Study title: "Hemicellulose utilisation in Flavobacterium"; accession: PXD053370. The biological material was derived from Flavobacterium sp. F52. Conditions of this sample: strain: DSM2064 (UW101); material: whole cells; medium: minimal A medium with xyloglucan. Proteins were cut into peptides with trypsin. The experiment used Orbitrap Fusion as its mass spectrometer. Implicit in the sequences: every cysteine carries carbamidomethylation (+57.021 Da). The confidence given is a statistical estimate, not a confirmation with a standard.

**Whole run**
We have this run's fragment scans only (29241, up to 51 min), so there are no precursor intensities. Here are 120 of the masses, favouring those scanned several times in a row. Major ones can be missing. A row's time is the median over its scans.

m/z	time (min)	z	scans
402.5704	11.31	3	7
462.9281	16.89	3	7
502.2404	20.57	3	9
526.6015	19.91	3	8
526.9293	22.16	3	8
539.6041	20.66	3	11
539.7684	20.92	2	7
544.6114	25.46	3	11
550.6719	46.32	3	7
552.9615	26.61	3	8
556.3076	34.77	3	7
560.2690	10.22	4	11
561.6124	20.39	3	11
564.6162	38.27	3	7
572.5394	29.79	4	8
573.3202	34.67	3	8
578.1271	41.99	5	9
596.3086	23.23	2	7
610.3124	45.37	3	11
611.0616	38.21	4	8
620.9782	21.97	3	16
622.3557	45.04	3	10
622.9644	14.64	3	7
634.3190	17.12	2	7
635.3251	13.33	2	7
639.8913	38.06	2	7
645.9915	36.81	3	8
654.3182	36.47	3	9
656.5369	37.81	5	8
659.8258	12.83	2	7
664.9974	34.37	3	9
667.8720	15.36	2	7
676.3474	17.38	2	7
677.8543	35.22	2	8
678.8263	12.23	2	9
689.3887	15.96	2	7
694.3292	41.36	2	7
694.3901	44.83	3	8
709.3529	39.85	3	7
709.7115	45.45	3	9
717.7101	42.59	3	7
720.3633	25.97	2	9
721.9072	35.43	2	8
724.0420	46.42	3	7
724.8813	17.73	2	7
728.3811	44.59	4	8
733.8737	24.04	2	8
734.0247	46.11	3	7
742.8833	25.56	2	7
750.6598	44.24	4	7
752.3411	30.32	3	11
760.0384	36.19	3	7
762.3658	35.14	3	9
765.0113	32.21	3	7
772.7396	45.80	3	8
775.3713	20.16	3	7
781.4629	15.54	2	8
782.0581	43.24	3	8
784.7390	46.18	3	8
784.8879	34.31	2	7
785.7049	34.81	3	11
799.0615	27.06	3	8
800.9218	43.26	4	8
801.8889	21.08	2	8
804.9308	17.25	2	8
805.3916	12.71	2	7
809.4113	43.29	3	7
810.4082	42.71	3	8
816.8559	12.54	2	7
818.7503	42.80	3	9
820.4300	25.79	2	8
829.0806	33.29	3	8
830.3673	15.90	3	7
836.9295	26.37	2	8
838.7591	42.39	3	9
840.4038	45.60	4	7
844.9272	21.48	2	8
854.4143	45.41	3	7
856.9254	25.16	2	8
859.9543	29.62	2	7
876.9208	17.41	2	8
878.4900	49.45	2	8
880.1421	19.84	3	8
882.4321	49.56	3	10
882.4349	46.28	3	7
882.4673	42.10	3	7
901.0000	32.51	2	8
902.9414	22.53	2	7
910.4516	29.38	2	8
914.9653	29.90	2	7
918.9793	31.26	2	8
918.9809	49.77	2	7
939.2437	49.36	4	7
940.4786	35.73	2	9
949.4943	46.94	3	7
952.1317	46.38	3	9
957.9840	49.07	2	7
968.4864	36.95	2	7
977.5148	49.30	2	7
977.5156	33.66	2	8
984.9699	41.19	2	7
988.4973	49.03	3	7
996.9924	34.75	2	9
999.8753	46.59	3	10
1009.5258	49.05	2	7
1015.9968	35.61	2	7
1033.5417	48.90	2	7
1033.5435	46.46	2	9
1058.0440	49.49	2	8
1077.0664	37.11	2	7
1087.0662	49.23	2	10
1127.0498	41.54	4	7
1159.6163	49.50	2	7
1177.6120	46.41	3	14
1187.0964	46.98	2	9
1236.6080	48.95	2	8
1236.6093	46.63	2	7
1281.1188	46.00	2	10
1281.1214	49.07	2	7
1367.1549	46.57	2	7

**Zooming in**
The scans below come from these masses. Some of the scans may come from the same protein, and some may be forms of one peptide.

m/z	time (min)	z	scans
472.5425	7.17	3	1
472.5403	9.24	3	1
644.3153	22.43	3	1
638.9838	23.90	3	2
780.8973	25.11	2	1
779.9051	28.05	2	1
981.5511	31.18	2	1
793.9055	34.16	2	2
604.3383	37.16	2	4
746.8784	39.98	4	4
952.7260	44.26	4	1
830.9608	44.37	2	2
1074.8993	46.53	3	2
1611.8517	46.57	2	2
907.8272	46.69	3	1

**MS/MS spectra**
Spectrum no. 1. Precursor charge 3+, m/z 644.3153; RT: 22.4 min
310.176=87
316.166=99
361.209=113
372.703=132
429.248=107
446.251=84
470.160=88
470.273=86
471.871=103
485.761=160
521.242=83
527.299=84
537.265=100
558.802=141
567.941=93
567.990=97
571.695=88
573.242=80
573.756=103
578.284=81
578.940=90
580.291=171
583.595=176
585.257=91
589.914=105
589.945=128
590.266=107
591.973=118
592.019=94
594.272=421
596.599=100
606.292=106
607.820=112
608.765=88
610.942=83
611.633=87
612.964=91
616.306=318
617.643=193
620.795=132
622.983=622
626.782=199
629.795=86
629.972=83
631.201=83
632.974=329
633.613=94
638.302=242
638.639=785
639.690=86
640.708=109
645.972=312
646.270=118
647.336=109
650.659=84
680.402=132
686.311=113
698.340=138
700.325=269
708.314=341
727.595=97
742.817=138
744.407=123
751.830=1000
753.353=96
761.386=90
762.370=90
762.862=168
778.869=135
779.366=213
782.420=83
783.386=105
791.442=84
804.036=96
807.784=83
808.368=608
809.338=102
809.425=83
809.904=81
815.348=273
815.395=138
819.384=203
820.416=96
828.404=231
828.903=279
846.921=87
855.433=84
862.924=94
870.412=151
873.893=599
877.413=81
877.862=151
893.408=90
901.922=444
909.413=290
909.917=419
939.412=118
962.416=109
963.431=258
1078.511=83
Candidates: {"KM[Oxidation]VGKPSPQFDYENFK": "near certain"}
What each peak is:
b7++ 372.703
y4 537.265
b10++ 558.802
y9-H2O++ 585.257
y9++ 594.272
b11++ 616.306
p-CH4SO+++ 622.983
p-H2O+++ 638.302
p-NH3+++ 638.639
b7-CH4SO 680.402
y11++ 686.311
y5 700.325
b7 744.407
b13-H2O++ 753.353
b13++ 762.370
y13++ 778.869
y13++ isotope 779.366
y6 815.348
b14++ 819.384
y14++ 828.404
y14++ isotope 828.903
y15-NH3++ 893.408
y15++ 901.922
y7 962.416

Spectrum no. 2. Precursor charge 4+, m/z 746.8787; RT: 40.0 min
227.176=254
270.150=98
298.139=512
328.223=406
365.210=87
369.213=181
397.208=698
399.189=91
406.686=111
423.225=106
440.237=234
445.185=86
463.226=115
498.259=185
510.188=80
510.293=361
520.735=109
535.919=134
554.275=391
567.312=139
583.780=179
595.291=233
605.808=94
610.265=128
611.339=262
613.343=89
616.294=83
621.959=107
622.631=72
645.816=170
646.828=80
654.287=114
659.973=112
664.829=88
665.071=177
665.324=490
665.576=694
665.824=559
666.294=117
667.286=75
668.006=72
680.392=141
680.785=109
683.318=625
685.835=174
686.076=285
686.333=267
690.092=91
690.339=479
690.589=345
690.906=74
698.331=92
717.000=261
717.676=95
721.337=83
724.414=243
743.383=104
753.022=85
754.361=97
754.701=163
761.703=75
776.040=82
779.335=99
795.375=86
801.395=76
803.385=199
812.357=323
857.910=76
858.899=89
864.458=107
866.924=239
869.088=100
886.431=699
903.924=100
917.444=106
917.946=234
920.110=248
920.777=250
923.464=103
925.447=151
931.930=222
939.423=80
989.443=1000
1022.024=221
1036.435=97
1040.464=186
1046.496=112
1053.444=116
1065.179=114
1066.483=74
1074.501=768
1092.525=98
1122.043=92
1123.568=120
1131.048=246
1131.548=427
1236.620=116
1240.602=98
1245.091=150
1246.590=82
Candidates: no peptide assigned

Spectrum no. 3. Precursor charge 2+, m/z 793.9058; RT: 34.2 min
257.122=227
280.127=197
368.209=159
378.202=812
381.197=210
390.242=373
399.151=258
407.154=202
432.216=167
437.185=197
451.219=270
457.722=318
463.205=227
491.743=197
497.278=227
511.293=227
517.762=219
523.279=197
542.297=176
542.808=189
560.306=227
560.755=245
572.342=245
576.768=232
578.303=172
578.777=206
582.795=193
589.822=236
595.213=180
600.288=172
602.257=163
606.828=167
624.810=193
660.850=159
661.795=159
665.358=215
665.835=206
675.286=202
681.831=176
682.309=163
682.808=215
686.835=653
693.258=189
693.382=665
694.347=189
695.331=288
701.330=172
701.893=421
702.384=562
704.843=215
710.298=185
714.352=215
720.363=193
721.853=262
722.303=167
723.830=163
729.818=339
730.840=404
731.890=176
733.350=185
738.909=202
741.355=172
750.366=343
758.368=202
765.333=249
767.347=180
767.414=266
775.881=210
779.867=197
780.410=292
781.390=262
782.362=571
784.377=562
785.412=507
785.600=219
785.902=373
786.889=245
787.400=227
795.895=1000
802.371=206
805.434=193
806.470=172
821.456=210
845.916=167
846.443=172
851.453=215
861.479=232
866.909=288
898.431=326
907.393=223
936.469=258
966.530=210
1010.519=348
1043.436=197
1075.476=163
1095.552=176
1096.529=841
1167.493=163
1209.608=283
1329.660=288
Candidates: {"TLYLSNISGENFTK": "very likely"}
What each peak is:
b3 378.202
b5-H2O 560.306
b5 578.303
y12++ 686.835
y6 695.331
y7-NH3 765.333
y7 782.362
b7 805.434
y10 1096.529
y11 1209.608

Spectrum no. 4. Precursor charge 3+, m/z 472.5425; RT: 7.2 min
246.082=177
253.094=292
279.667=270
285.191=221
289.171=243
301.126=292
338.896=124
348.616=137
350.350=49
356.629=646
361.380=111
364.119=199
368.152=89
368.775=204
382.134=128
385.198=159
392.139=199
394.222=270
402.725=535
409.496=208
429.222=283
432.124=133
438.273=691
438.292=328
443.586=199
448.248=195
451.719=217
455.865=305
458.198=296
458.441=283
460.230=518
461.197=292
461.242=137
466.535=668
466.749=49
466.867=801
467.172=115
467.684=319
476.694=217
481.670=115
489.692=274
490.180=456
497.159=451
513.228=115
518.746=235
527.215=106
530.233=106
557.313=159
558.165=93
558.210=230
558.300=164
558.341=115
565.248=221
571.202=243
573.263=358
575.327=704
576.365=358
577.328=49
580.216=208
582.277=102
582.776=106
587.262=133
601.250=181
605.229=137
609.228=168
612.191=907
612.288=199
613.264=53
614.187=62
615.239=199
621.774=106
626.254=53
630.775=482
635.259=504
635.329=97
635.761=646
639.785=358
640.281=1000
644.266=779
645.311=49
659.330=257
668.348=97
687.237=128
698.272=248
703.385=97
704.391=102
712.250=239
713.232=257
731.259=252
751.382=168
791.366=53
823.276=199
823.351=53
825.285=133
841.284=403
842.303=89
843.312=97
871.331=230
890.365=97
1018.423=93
Candidates: {"HDEDDTQHYKK": "near certain"}
What each peak is:
b2 253.094
b3-H2O 364.119
b3 382.134
y6++ 402.725
int(HYK) 429.222
y3 438.273
y7-NH3++ 451.719
y7++ 460.230
p-H2O+++ 466.535
p-NH3+++ 466.867
b4 497.159
int(TQHY) 530.233
y4-H2O 557.313
y4-NH3 558.300
b9++ 571.202
y9-H2O++ 573.263
y4 575.327
y9++ 582.277
y9++ isotope 582.776
b5 612.191
b10-H2O++ 626.254
y10-H2O++ 630.775
b10++ 635.259
b10++ isotope 635.761
y10++ 639.785
y5 703.385
b6 713.232
b7-H2O 823.276
b7 841.284

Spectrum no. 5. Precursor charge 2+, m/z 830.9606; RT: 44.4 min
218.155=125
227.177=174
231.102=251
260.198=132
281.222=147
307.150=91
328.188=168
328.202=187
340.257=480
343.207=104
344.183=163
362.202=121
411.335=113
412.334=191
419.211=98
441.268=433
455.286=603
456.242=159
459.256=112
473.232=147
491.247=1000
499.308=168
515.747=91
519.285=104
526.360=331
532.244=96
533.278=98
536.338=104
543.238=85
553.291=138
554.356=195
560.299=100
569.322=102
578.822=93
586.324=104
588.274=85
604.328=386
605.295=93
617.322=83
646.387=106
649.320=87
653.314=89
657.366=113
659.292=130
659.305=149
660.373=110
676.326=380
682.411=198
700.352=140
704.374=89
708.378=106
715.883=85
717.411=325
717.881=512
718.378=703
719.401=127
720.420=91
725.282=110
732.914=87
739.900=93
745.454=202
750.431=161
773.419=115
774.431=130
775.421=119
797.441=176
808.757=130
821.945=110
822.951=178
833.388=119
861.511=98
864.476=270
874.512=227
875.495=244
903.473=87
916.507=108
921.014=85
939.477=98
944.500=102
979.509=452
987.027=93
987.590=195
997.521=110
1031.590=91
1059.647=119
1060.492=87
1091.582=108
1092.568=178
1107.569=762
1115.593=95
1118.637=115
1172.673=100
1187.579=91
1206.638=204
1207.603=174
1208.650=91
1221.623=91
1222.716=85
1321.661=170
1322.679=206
Candidates: {"LLLDVQDFLIENTK": "near certain"}
Protein: Trigger factor domain-containing protein (NU08_4055, A0A444VU77, Flavobacterium anhuiense)
What each peak is:
b2 227.177
int(LDV) 328.188
b3 340.257
y3 362.202
int(LLDV) 441.268
b4 455.286
int(LDVQ) 456.242
y4-H2O 473.232
y4 491.247
a5 526.360
b5-H2O 536.338
b5 554.356
y5-H2O 586.324
y5 604.328
b6 682.411
y6 717.411
y12++ 717.881
y12++ isotope 718.378
y13++ 774.431
b7 797.441
p-H2O++ 821.945
y7 864.476
a8 916.507
b8 944.500
y8 979.509
y9 1107.569
y10 1206.638
y11 1321.661
Apparently also in the isolation window: TELFNALEVFPAIAK/2 at m/z 831.96, with b3 344.183, b5 605.295, y6 646.387, b6 676.326, y9 987.590, y11 1172.673

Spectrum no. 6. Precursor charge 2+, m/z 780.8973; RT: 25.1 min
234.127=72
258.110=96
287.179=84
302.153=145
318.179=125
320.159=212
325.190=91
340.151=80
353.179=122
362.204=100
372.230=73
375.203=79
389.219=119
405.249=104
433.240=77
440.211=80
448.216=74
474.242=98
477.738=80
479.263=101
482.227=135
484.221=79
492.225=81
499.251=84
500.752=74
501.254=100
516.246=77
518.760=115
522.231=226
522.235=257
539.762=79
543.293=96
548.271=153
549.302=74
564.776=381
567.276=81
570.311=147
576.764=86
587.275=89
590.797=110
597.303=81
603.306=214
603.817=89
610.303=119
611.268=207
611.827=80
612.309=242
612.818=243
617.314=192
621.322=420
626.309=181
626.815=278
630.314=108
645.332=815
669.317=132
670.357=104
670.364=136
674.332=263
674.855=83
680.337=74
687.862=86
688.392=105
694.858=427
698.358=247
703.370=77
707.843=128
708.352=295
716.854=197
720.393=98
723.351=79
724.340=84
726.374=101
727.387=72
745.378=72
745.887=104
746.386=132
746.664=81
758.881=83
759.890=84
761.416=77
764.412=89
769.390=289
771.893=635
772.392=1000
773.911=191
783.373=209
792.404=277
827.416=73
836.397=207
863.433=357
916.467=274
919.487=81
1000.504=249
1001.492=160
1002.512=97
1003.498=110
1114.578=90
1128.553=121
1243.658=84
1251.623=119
Candidates: {"ATFLGAHAFPTHYK": "near certain"}
What each peak is:
b3-H2O 302.153
int(FLG) 318.179
b3 320.159
int(TFL) 362.204
int(FLGA) 389.219
a4 405.249
b4 433.240
y8++ 500.752
b6-H2O 543.293
y4 548.271
y10++ 564.776
y11-H2O++ 612.309
y11-NH3++ 612.818
b12-H2O++ 617.314
y11++ 621.322
b12++ 626.309
b12++ isotope 626.815
y5 645.332
a7 670.364
b7-H2O 680.337
y12++ 694.858
b7 698.358
b13++ 707.843
y13++ 745.378
b8 769.390
p-H2O++ 771.893
p-NH3++ 772.392
y6 792.404
y7 863.433
b9 916.467
y8 1000.504
b11 1114.578
y10 1128.553
b12 1251.623

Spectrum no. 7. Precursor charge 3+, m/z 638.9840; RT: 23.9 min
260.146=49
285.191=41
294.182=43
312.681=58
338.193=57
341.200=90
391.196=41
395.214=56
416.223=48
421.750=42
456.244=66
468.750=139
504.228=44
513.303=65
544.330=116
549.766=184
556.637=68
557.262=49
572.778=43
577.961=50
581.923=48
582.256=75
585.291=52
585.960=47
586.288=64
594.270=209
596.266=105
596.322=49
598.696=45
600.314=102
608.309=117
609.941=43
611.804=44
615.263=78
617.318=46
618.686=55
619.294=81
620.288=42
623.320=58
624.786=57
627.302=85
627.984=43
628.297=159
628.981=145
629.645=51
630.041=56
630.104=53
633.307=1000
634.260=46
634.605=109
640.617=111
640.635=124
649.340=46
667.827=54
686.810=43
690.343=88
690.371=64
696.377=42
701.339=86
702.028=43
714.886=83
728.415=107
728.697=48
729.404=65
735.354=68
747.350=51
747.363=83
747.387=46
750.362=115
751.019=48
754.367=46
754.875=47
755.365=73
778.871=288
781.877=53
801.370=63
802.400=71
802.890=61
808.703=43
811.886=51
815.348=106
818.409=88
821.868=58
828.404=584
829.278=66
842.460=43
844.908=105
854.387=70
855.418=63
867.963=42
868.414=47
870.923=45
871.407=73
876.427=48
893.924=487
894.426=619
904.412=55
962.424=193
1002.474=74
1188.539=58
Compared with scan 1, this peptide measures about 15.99 Da lighter. Shared peaks include scan 1's y6, y7, y9++, y13++ and y14++. Moved by the same mass, divided by the ion's charge: scan 1's b7 to 728.415, b11++ to 608.309, b13++ to 754.367, y15++ to 893.924.
Candidates: {"KMVGKPSPQFDYENFK": "near certain"}
What each peak is:
b2 260.146
int(VGK) 285.191
y2 294.182
b6-NH3++ 312.681
b3-H2O 341.200
y3-NH3 391.196
b9-NH3++ 468.750
b5 544.330
y9++ 594.270
b11++ 608.309
p-NH3+++ 633.307
b7 728.415
y12++ 750.362
b13++ 754.367
y13++ 778.871
y6 815.348
y14++ 828.404
y15++ 893.924
y15++ isotope 894.426
y7 962.424

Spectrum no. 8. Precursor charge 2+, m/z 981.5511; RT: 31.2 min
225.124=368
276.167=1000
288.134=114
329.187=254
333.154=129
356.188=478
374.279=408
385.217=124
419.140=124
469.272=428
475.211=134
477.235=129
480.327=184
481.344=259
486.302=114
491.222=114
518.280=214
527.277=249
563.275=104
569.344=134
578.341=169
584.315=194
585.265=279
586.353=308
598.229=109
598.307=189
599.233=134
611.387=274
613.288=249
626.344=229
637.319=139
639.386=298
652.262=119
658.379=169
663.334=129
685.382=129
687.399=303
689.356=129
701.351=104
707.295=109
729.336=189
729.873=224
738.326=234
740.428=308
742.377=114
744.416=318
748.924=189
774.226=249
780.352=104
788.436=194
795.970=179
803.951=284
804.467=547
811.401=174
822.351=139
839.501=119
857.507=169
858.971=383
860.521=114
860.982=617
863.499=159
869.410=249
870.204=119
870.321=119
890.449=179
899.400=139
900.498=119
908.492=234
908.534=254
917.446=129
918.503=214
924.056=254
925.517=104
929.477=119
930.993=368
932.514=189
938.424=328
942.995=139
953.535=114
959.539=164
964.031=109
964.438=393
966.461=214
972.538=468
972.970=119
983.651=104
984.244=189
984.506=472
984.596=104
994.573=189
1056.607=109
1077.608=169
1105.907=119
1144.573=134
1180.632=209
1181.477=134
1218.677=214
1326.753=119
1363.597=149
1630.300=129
Candidates: {"LQNLGITDIHLGTPDKVK": "near certain"}
What each peak is:
b2-NH3 225.124
b3 356.188
y3 374.279
b4 469.272
y5 586.353
a6 611.387
b6 639.386
y6 687.399
b7 740.428
y7 744.416
y15++ 803.951
y8-H2O 839.501
y8 857.507
b16++ 858.971
y16++ 860.982
b17++ 908.492
p-H2O++ 972.538
y9 994.573
b11 1218.677

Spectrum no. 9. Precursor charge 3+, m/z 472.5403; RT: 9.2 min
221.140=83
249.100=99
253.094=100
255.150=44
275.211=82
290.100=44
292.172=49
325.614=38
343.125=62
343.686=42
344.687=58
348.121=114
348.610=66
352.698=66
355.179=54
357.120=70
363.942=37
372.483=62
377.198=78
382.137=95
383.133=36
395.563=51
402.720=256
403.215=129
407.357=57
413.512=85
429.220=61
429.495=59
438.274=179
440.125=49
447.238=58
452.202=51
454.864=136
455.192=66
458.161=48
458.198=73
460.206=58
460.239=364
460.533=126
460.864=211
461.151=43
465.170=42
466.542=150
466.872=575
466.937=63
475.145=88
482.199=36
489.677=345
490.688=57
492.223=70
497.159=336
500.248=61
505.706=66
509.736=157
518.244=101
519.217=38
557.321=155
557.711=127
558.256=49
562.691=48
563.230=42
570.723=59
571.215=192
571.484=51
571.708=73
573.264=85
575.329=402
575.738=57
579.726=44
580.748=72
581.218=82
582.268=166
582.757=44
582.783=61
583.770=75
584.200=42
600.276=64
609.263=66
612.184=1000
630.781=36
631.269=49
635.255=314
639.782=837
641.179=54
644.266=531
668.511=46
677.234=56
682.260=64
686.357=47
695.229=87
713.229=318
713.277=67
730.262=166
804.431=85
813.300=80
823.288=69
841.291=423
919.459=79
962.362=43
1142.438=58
The same precursor as scan 4, but 2 min later. The peaks in common include scan 4's b9++, b10++, y3, y4, y6++, y7++, y9++ and y10++.
Candidates: {"HDEDDTQHYKK": "very likely"}
What each peak is:
b2 253.094
y2 275.211
y5-NH3++ 343.686
b6-H2O++ 348.121
b6++ 357.120
b3 382.137
y6++ 402.720
int(HYK) 429.220
y3 438.274
y7++ 460.239
int(EDDT) 461.151
p-H2O+++ 466.542
p-NH3+++ 466.872
int(DTQH) 482.199
b8++ 489.677
b4 497.159
y4-H2O 557.321
b9-NH3++ 562.691
b9++ 571.215
y9-H2O++ 573.264
y4 575.329
y9++ 582.268
b5 612.184
y10-H2O++ 630.781
y10-NH3++ 631.269
b10++ 635.255
y10++ 639.782
y5-NH3 686.357
b6-H2O 695.229
b6 713.229
y6 804.431
a7 813.300
b7-H2O 823.288
b7 841.291
y7 919.459

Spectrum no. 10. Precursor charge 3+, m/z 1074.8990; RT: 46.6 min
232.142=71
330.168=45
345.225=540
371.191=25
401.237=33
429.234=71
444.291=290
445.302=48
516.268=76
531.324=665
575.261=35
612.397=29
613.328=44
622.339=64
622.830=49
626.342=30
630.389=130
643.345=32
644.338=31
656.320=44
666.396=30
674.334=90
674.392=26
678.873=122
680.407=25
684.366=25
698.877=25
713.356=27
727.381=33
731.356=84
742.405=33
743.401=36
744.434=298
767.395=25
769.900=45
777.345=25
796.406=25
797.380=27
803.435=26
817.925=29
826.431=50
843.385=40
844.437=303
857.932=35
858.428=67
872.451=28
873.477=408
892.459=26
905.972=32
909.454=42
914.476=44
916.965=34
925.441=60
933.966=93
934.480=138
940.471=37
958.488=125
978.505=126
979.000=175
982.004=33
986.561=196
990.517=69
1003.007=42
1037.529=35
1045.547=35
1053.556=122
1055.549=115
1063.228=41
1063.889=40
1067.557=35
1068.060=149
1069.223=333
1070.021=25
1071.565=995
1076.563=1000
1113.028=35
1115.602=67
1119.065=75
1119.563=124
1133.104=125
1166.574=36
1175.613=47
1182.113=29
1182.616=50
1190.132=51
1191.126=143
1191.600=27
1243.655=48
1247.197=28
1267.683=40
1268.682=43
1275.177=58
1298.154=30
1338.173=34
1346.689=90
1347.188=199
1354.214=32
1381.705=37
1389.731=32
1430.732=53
Candidates: {"SIEVSGTGINIPVQLDNELQELENVSVLGR": "near certain"}
What each peak is:
y2 232.142
b3 330.168
y3 345.225
int(ELQ) 371.191
a4 401.237
b4 429.234
y4 444.291
b5 516.268
y5 531.324
y11-H2O++ 613.328
y11++ 622.339
y6 630.389
b7-H2O 656.320
b7 674.334
y12++ 678.873
b8 731.356
y13++ 743.401
y7 744.434
b9-H2O 826.431
b9 844.437
y15++ 857.932
y15++ isotope 858.428
y8 873.477
y16-NH3++ 905.972
y16++ 914.476
b10-H2O 940.471
b10 958.488
y17++ 978.505
y17++ isotope 979.000
y9 986.561
b11-H2O 1053.556
y19-H2O++ 1067.557
y19-NH3++ 1068.060
p-NH3+++ 1069.223
b11 1071.565
y19++ 1076.563
y10 1115.602
y20++ 1133.104
y21++ 1190.132
y11 1243.655
b13 1267.683
b13 isotope 1268.682
y23++ 1275.177
y25++ 1354.214

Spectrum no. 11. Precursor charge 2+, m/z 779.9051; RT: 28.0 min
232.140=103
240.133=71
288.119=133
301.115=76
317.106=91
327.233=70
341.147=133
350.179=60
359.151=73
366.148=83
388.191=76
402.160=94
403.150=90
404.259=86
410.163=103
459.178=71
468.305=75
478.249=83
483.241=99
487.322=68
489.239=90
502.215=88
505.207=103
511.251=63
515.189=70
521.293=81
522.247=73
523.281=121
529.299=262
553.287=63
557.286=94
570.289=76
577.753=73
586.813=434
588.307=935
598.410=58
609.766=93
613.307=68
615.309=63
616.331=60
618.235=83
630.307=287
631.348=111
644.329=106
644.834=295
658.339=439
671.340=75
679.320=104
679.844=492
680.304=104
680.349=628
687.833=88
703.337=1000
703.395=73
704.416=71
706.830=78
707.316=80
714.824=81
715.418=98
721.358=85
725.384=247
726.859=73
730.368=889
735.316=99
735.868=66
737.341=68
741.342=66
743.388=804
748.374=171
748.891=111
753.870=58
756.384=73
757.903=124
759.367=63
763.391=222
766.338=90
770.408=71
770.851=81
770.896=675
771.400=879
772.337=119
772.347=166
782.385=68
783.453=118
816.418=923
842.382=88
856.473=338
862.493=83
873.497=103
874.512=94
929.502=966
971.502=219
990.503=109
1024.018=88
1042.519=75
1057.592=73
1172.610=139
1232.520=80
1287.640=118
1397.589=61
Candidates: {"VTADDKLIDGQVER": "near certain"}
Protein: Trigger factor domain-containing protein (NU08_4055, A0A444VU77, Flavobacterium anhuiense)
What each peak is:
int(TAD) 288.119
int(DGQ) 301.115
b5 502.215
y9++ 529.299
y5-H2O 570.289
y10++ 586.813
y5 588.307
b6 630.307
y11++ 644.329
y12-NH3++ 671.340
y12++ 679.844
y12++ isotope 680.349
y6 703.337
y13-H2O++ 721.358
b7-H2O 725.384
y13++ 730.368
b7 743.388
p-H2O++ 770.896
p-NH3++ 771.400
y7 816.418
b8 856.473
y8 929.502
b9 971.502
y9 1057.592
y10 1172.610
y11 1287.640

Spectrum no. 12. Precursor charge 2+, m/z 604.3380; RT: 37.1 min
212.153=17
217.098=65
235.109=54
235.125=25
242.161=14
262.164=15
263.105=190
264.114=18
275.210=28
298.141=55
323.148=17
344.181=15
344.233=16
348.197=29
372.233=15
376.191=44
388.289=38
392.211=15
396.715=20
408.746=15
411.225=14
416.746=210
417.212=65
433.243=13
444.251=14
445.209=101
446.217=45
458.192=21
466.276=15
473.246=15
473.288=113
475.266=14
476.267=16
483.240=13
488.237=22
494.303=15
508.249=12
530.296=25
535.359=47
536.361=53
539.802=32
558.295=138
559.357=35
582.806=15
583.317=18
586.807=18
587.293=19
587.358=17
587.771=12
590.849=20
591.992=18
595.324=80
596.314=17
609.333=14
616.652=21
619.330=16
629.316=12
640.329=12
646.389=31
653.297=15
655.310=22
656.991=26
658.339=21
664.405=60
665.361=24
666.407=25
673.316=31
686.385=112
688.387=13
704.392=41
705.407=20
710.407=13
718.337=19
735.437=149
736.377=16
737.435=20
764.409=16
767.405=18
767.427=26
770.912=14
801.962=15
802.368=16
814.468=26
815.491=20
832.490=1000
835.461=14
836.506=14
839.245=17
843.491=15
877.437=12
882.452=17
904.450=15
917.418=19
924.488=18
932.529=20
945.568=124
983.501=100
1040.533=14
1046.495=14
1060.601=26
Candidates: {"FDLPAEFLKK": "near certain"}
Protein: Trigger factor domain-containing protein (NU08_4055, A0A444VU77, Flavobacterium anhuiense)
What each peak is:
a2 235.109
b2 263.105
y2 275.210
int(PAE) 298.141
a3 348.197
b3 376.191
y3 388.289
int(LPAE) 411.225
y7++ 416.746
int(PAEF) 445.209
b4 473.246
y8++ 473.288
y4 535.359
p-H2O++ 595.324
y5-H2O 646.389
b6-H2O 655.310
y5 664.405
b6 673.316
int(PAEFLK) 686.385
y6 735.437
b7-H2O 802.368
y7-H2O 814.468
y7 832.490
y8 945.568
y9 1060.601

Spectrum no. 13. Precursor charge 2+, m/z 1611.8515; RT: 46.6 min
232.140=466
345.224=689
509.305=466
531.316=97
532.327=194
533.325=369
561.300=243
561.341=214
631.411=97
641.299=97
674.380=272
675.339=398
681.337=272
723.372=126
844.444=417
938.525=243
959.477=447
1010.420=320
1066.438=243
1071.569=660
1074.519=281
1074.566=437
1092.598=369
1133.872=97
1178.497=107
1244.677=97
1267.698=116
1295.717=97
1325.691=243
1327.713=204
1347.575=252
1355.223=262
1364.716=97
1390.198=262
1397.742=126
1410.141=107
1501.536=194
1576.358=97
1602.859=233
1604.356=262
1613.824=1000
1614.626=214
The same neutral mass as scan 10, at another charge and at about the same time. Shared peaks include scan 10's b9, b11, b13, y2, y3 and y5.
Candidates: {"SIEVSGTGINIPVQLDNELQELENVSVLGR": "very likely"}
What each peak is:
y2 232.140
y3 345.224
y5 531.316
b9 844.444
b11 1071.569
b13 1267.698
y24++ 1325.691
y26++ 1397.742
p-H2O++ 1602.859

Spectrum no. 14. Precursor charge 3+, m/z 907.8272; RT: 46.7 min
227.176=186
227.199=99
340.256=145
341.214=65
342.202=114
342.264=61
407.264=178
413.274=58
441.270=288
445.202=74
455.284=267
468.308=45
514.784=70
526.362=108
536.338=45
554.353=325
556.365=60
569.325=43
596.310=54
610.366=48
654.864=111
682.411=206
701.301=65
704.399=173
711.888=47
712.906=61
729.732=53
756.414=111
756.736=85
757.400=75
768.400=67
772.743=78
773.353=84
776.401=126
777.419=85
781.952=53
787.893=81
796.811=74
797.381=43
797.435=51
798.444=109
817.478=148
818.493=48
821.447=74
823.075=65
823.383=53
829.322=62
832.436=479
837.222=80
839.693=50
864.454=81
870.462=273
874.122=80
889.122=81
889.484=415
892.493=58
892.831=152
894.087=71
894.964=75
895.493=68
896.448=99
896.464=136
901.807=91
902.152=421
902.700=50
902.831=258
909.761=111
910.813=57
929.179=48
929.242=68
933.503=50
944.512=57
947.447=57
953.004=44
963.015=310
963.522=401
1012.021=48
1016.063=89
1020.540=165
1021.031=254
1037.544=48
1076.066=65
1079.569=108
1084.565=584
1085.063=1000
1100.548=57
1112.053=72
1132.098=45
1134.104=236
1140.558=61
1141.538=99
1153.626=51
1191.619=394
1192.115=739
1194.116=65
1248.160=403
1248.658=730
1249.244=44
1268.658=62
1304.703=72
Against scan 5, this peptide measures about 1060.55 Da heavier. The peaks in common include that scan's b2, b3, b4, b5, b6, b7 and b8. Moved by the same mass, divided by the ion's charge: that scan's y12++ to 1248.160 (y21++ here), y13++ to 1304.703 (y22++ here).
Candidates: {"LLLDVQDFLIENTKFDLPAEFLK": "near certain"}
Protein: Trigger factor domain-containing protein (NU08_4055, A0A444VU77, Flavobacterium anhuiense)
What each peak is:
b2 227.176
b3 340.256
int(LLD) 342.202
y3 407.264
int(LLDV) 441.270
b4 455.284
a5 526.362
b5-H2O 536.338
b5 554.353
y11++ 654.864
b6 682.411
y6 704.399
y12++ 711.888
y13++ 776.401
b7 797.435
y7 817.478
y21+++ 832.436
y15++ 889.484
b15++ 895.493
p-NH3+++ 902.152
b8 944.512
b16++ 953.004
y16++ 963.015
y16++ isotope 963.522
y17-NH3++ 1012.021
y17++ 1020.540
y18-NH3++ 1076.066
y9 1079.569
y18++ 1084.565
b19-NH3++ 1085.063
y19++ 1134.104
y20++ 1191.619
y20++ isotope 1192.115
y21++ 1248.160
y21++ isotope 1248.658
y22++ 1304.703

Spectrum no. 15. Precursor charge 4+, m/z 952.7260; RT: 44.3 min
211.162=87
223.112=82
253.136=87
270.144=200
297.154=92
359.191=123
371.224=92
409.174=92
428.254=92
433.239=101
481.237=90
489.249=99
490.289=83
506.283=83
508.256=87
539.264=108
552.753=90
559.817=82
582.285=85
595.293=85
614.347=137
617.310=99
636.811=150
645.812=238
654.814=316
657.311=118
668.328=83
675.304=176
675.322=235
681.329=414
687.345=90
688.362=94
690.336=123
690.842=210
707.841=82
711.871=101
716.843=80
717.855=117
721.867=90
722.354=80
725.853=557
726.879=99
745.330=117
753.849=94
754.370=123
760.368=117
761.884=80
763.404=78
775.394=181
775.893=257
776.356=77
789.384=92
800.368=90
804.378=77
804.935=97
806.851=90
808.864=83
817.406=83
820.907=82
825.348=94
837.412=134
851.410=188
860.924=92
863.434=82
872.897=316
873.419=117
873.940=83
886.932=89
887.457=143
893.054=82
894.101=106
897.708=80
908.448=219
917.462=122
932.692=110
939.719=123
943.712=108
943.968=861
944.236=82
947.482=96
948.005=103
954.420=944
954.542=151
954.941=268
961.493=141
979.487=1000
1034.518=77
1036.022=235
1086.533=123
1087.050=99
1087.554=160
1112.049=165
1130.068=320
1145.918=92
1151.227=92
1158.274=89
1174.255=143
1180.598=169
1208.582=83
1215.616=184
Candidates: {"TSVAFSLKEDETAAVSTIAAAAPHYLESWGDVEITK": "very likely"}
What each peak is:
b3-H2O 270.144
b4 359.191
y4 490.289
y10++ 582.285
b11-H2O++ 595.293
b12-H2O++ 645.812
b12++ 654.814
b13-H2O++ 681.329
y6-NH3 687.345
b7-H2O 688.362
b13++ 690.336
b14-H2O++ 716.843
b14++ 725.853
b15++ 775.394
b15++ isotope 775.893
y14++ 837.412
b17-NH3++ 860.924
y16++ 908.448
b18-NH3++ 917.462
y17++ 943.968
y8 947.482
b19++ 961.493
y18++ 979.487
y9 1034.518
y19++ 1036.022
y20++ 1086.533
y21++ 1130.068
y33+++ 1174.255

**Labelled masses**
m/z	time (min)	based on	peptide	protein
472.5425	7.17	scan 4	HDEDDTQHYKK	-
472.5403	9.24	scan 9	HDEDDTQHYKK	-
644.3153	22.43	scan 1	KM[Oxidation]VGKPSPQFDYENFK	-
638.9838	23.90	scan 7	KMVGKPSPQFDYENFK	-
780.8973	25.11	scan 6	ATFLGAHAFPTHYK	-
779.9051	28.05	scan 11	VTADDKLIDGQVER	Trigger factor domain-containing protein (A0A444VU77)
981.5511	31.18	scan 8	LQNLGITDIHLGTPDKVK	-
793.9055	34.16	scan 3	TLYLSNISGENFTK	-
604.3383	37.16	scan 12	FDLPAEFLKK	Trigger factor domain-containing protein (A0A444VU77)
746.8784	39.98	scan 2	unlabelled	-
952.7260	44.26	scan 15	TSVAFSLKEDETAAVSTIAAAAPHYLESWGDVEITK	-
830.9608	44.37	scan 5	LLLDVQDFLIENTK	Trigger factor domain-containing protein (A0A444VU77)
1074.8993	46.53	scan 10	SIEVSGTGINIPVQLDNELQELENVSVLGR	-
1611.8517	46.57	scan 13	SIEVSGTGINIPVQLDNELQELENVSVLGR	-
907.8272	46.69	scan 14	LLLDVQDFLIENTKFDLPAEFLK	Trigger factor domain-containing protein (A0A444VU77)

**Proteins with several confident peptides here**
- Scans 5, 11, 12 and 14: 4 peptides of Trigger factor domain-containing protein (NU08_4055, A0A444VU77, Flavobacterium anhuiense). These scans cover residues 132-145 and 291-314 of its 440 residues.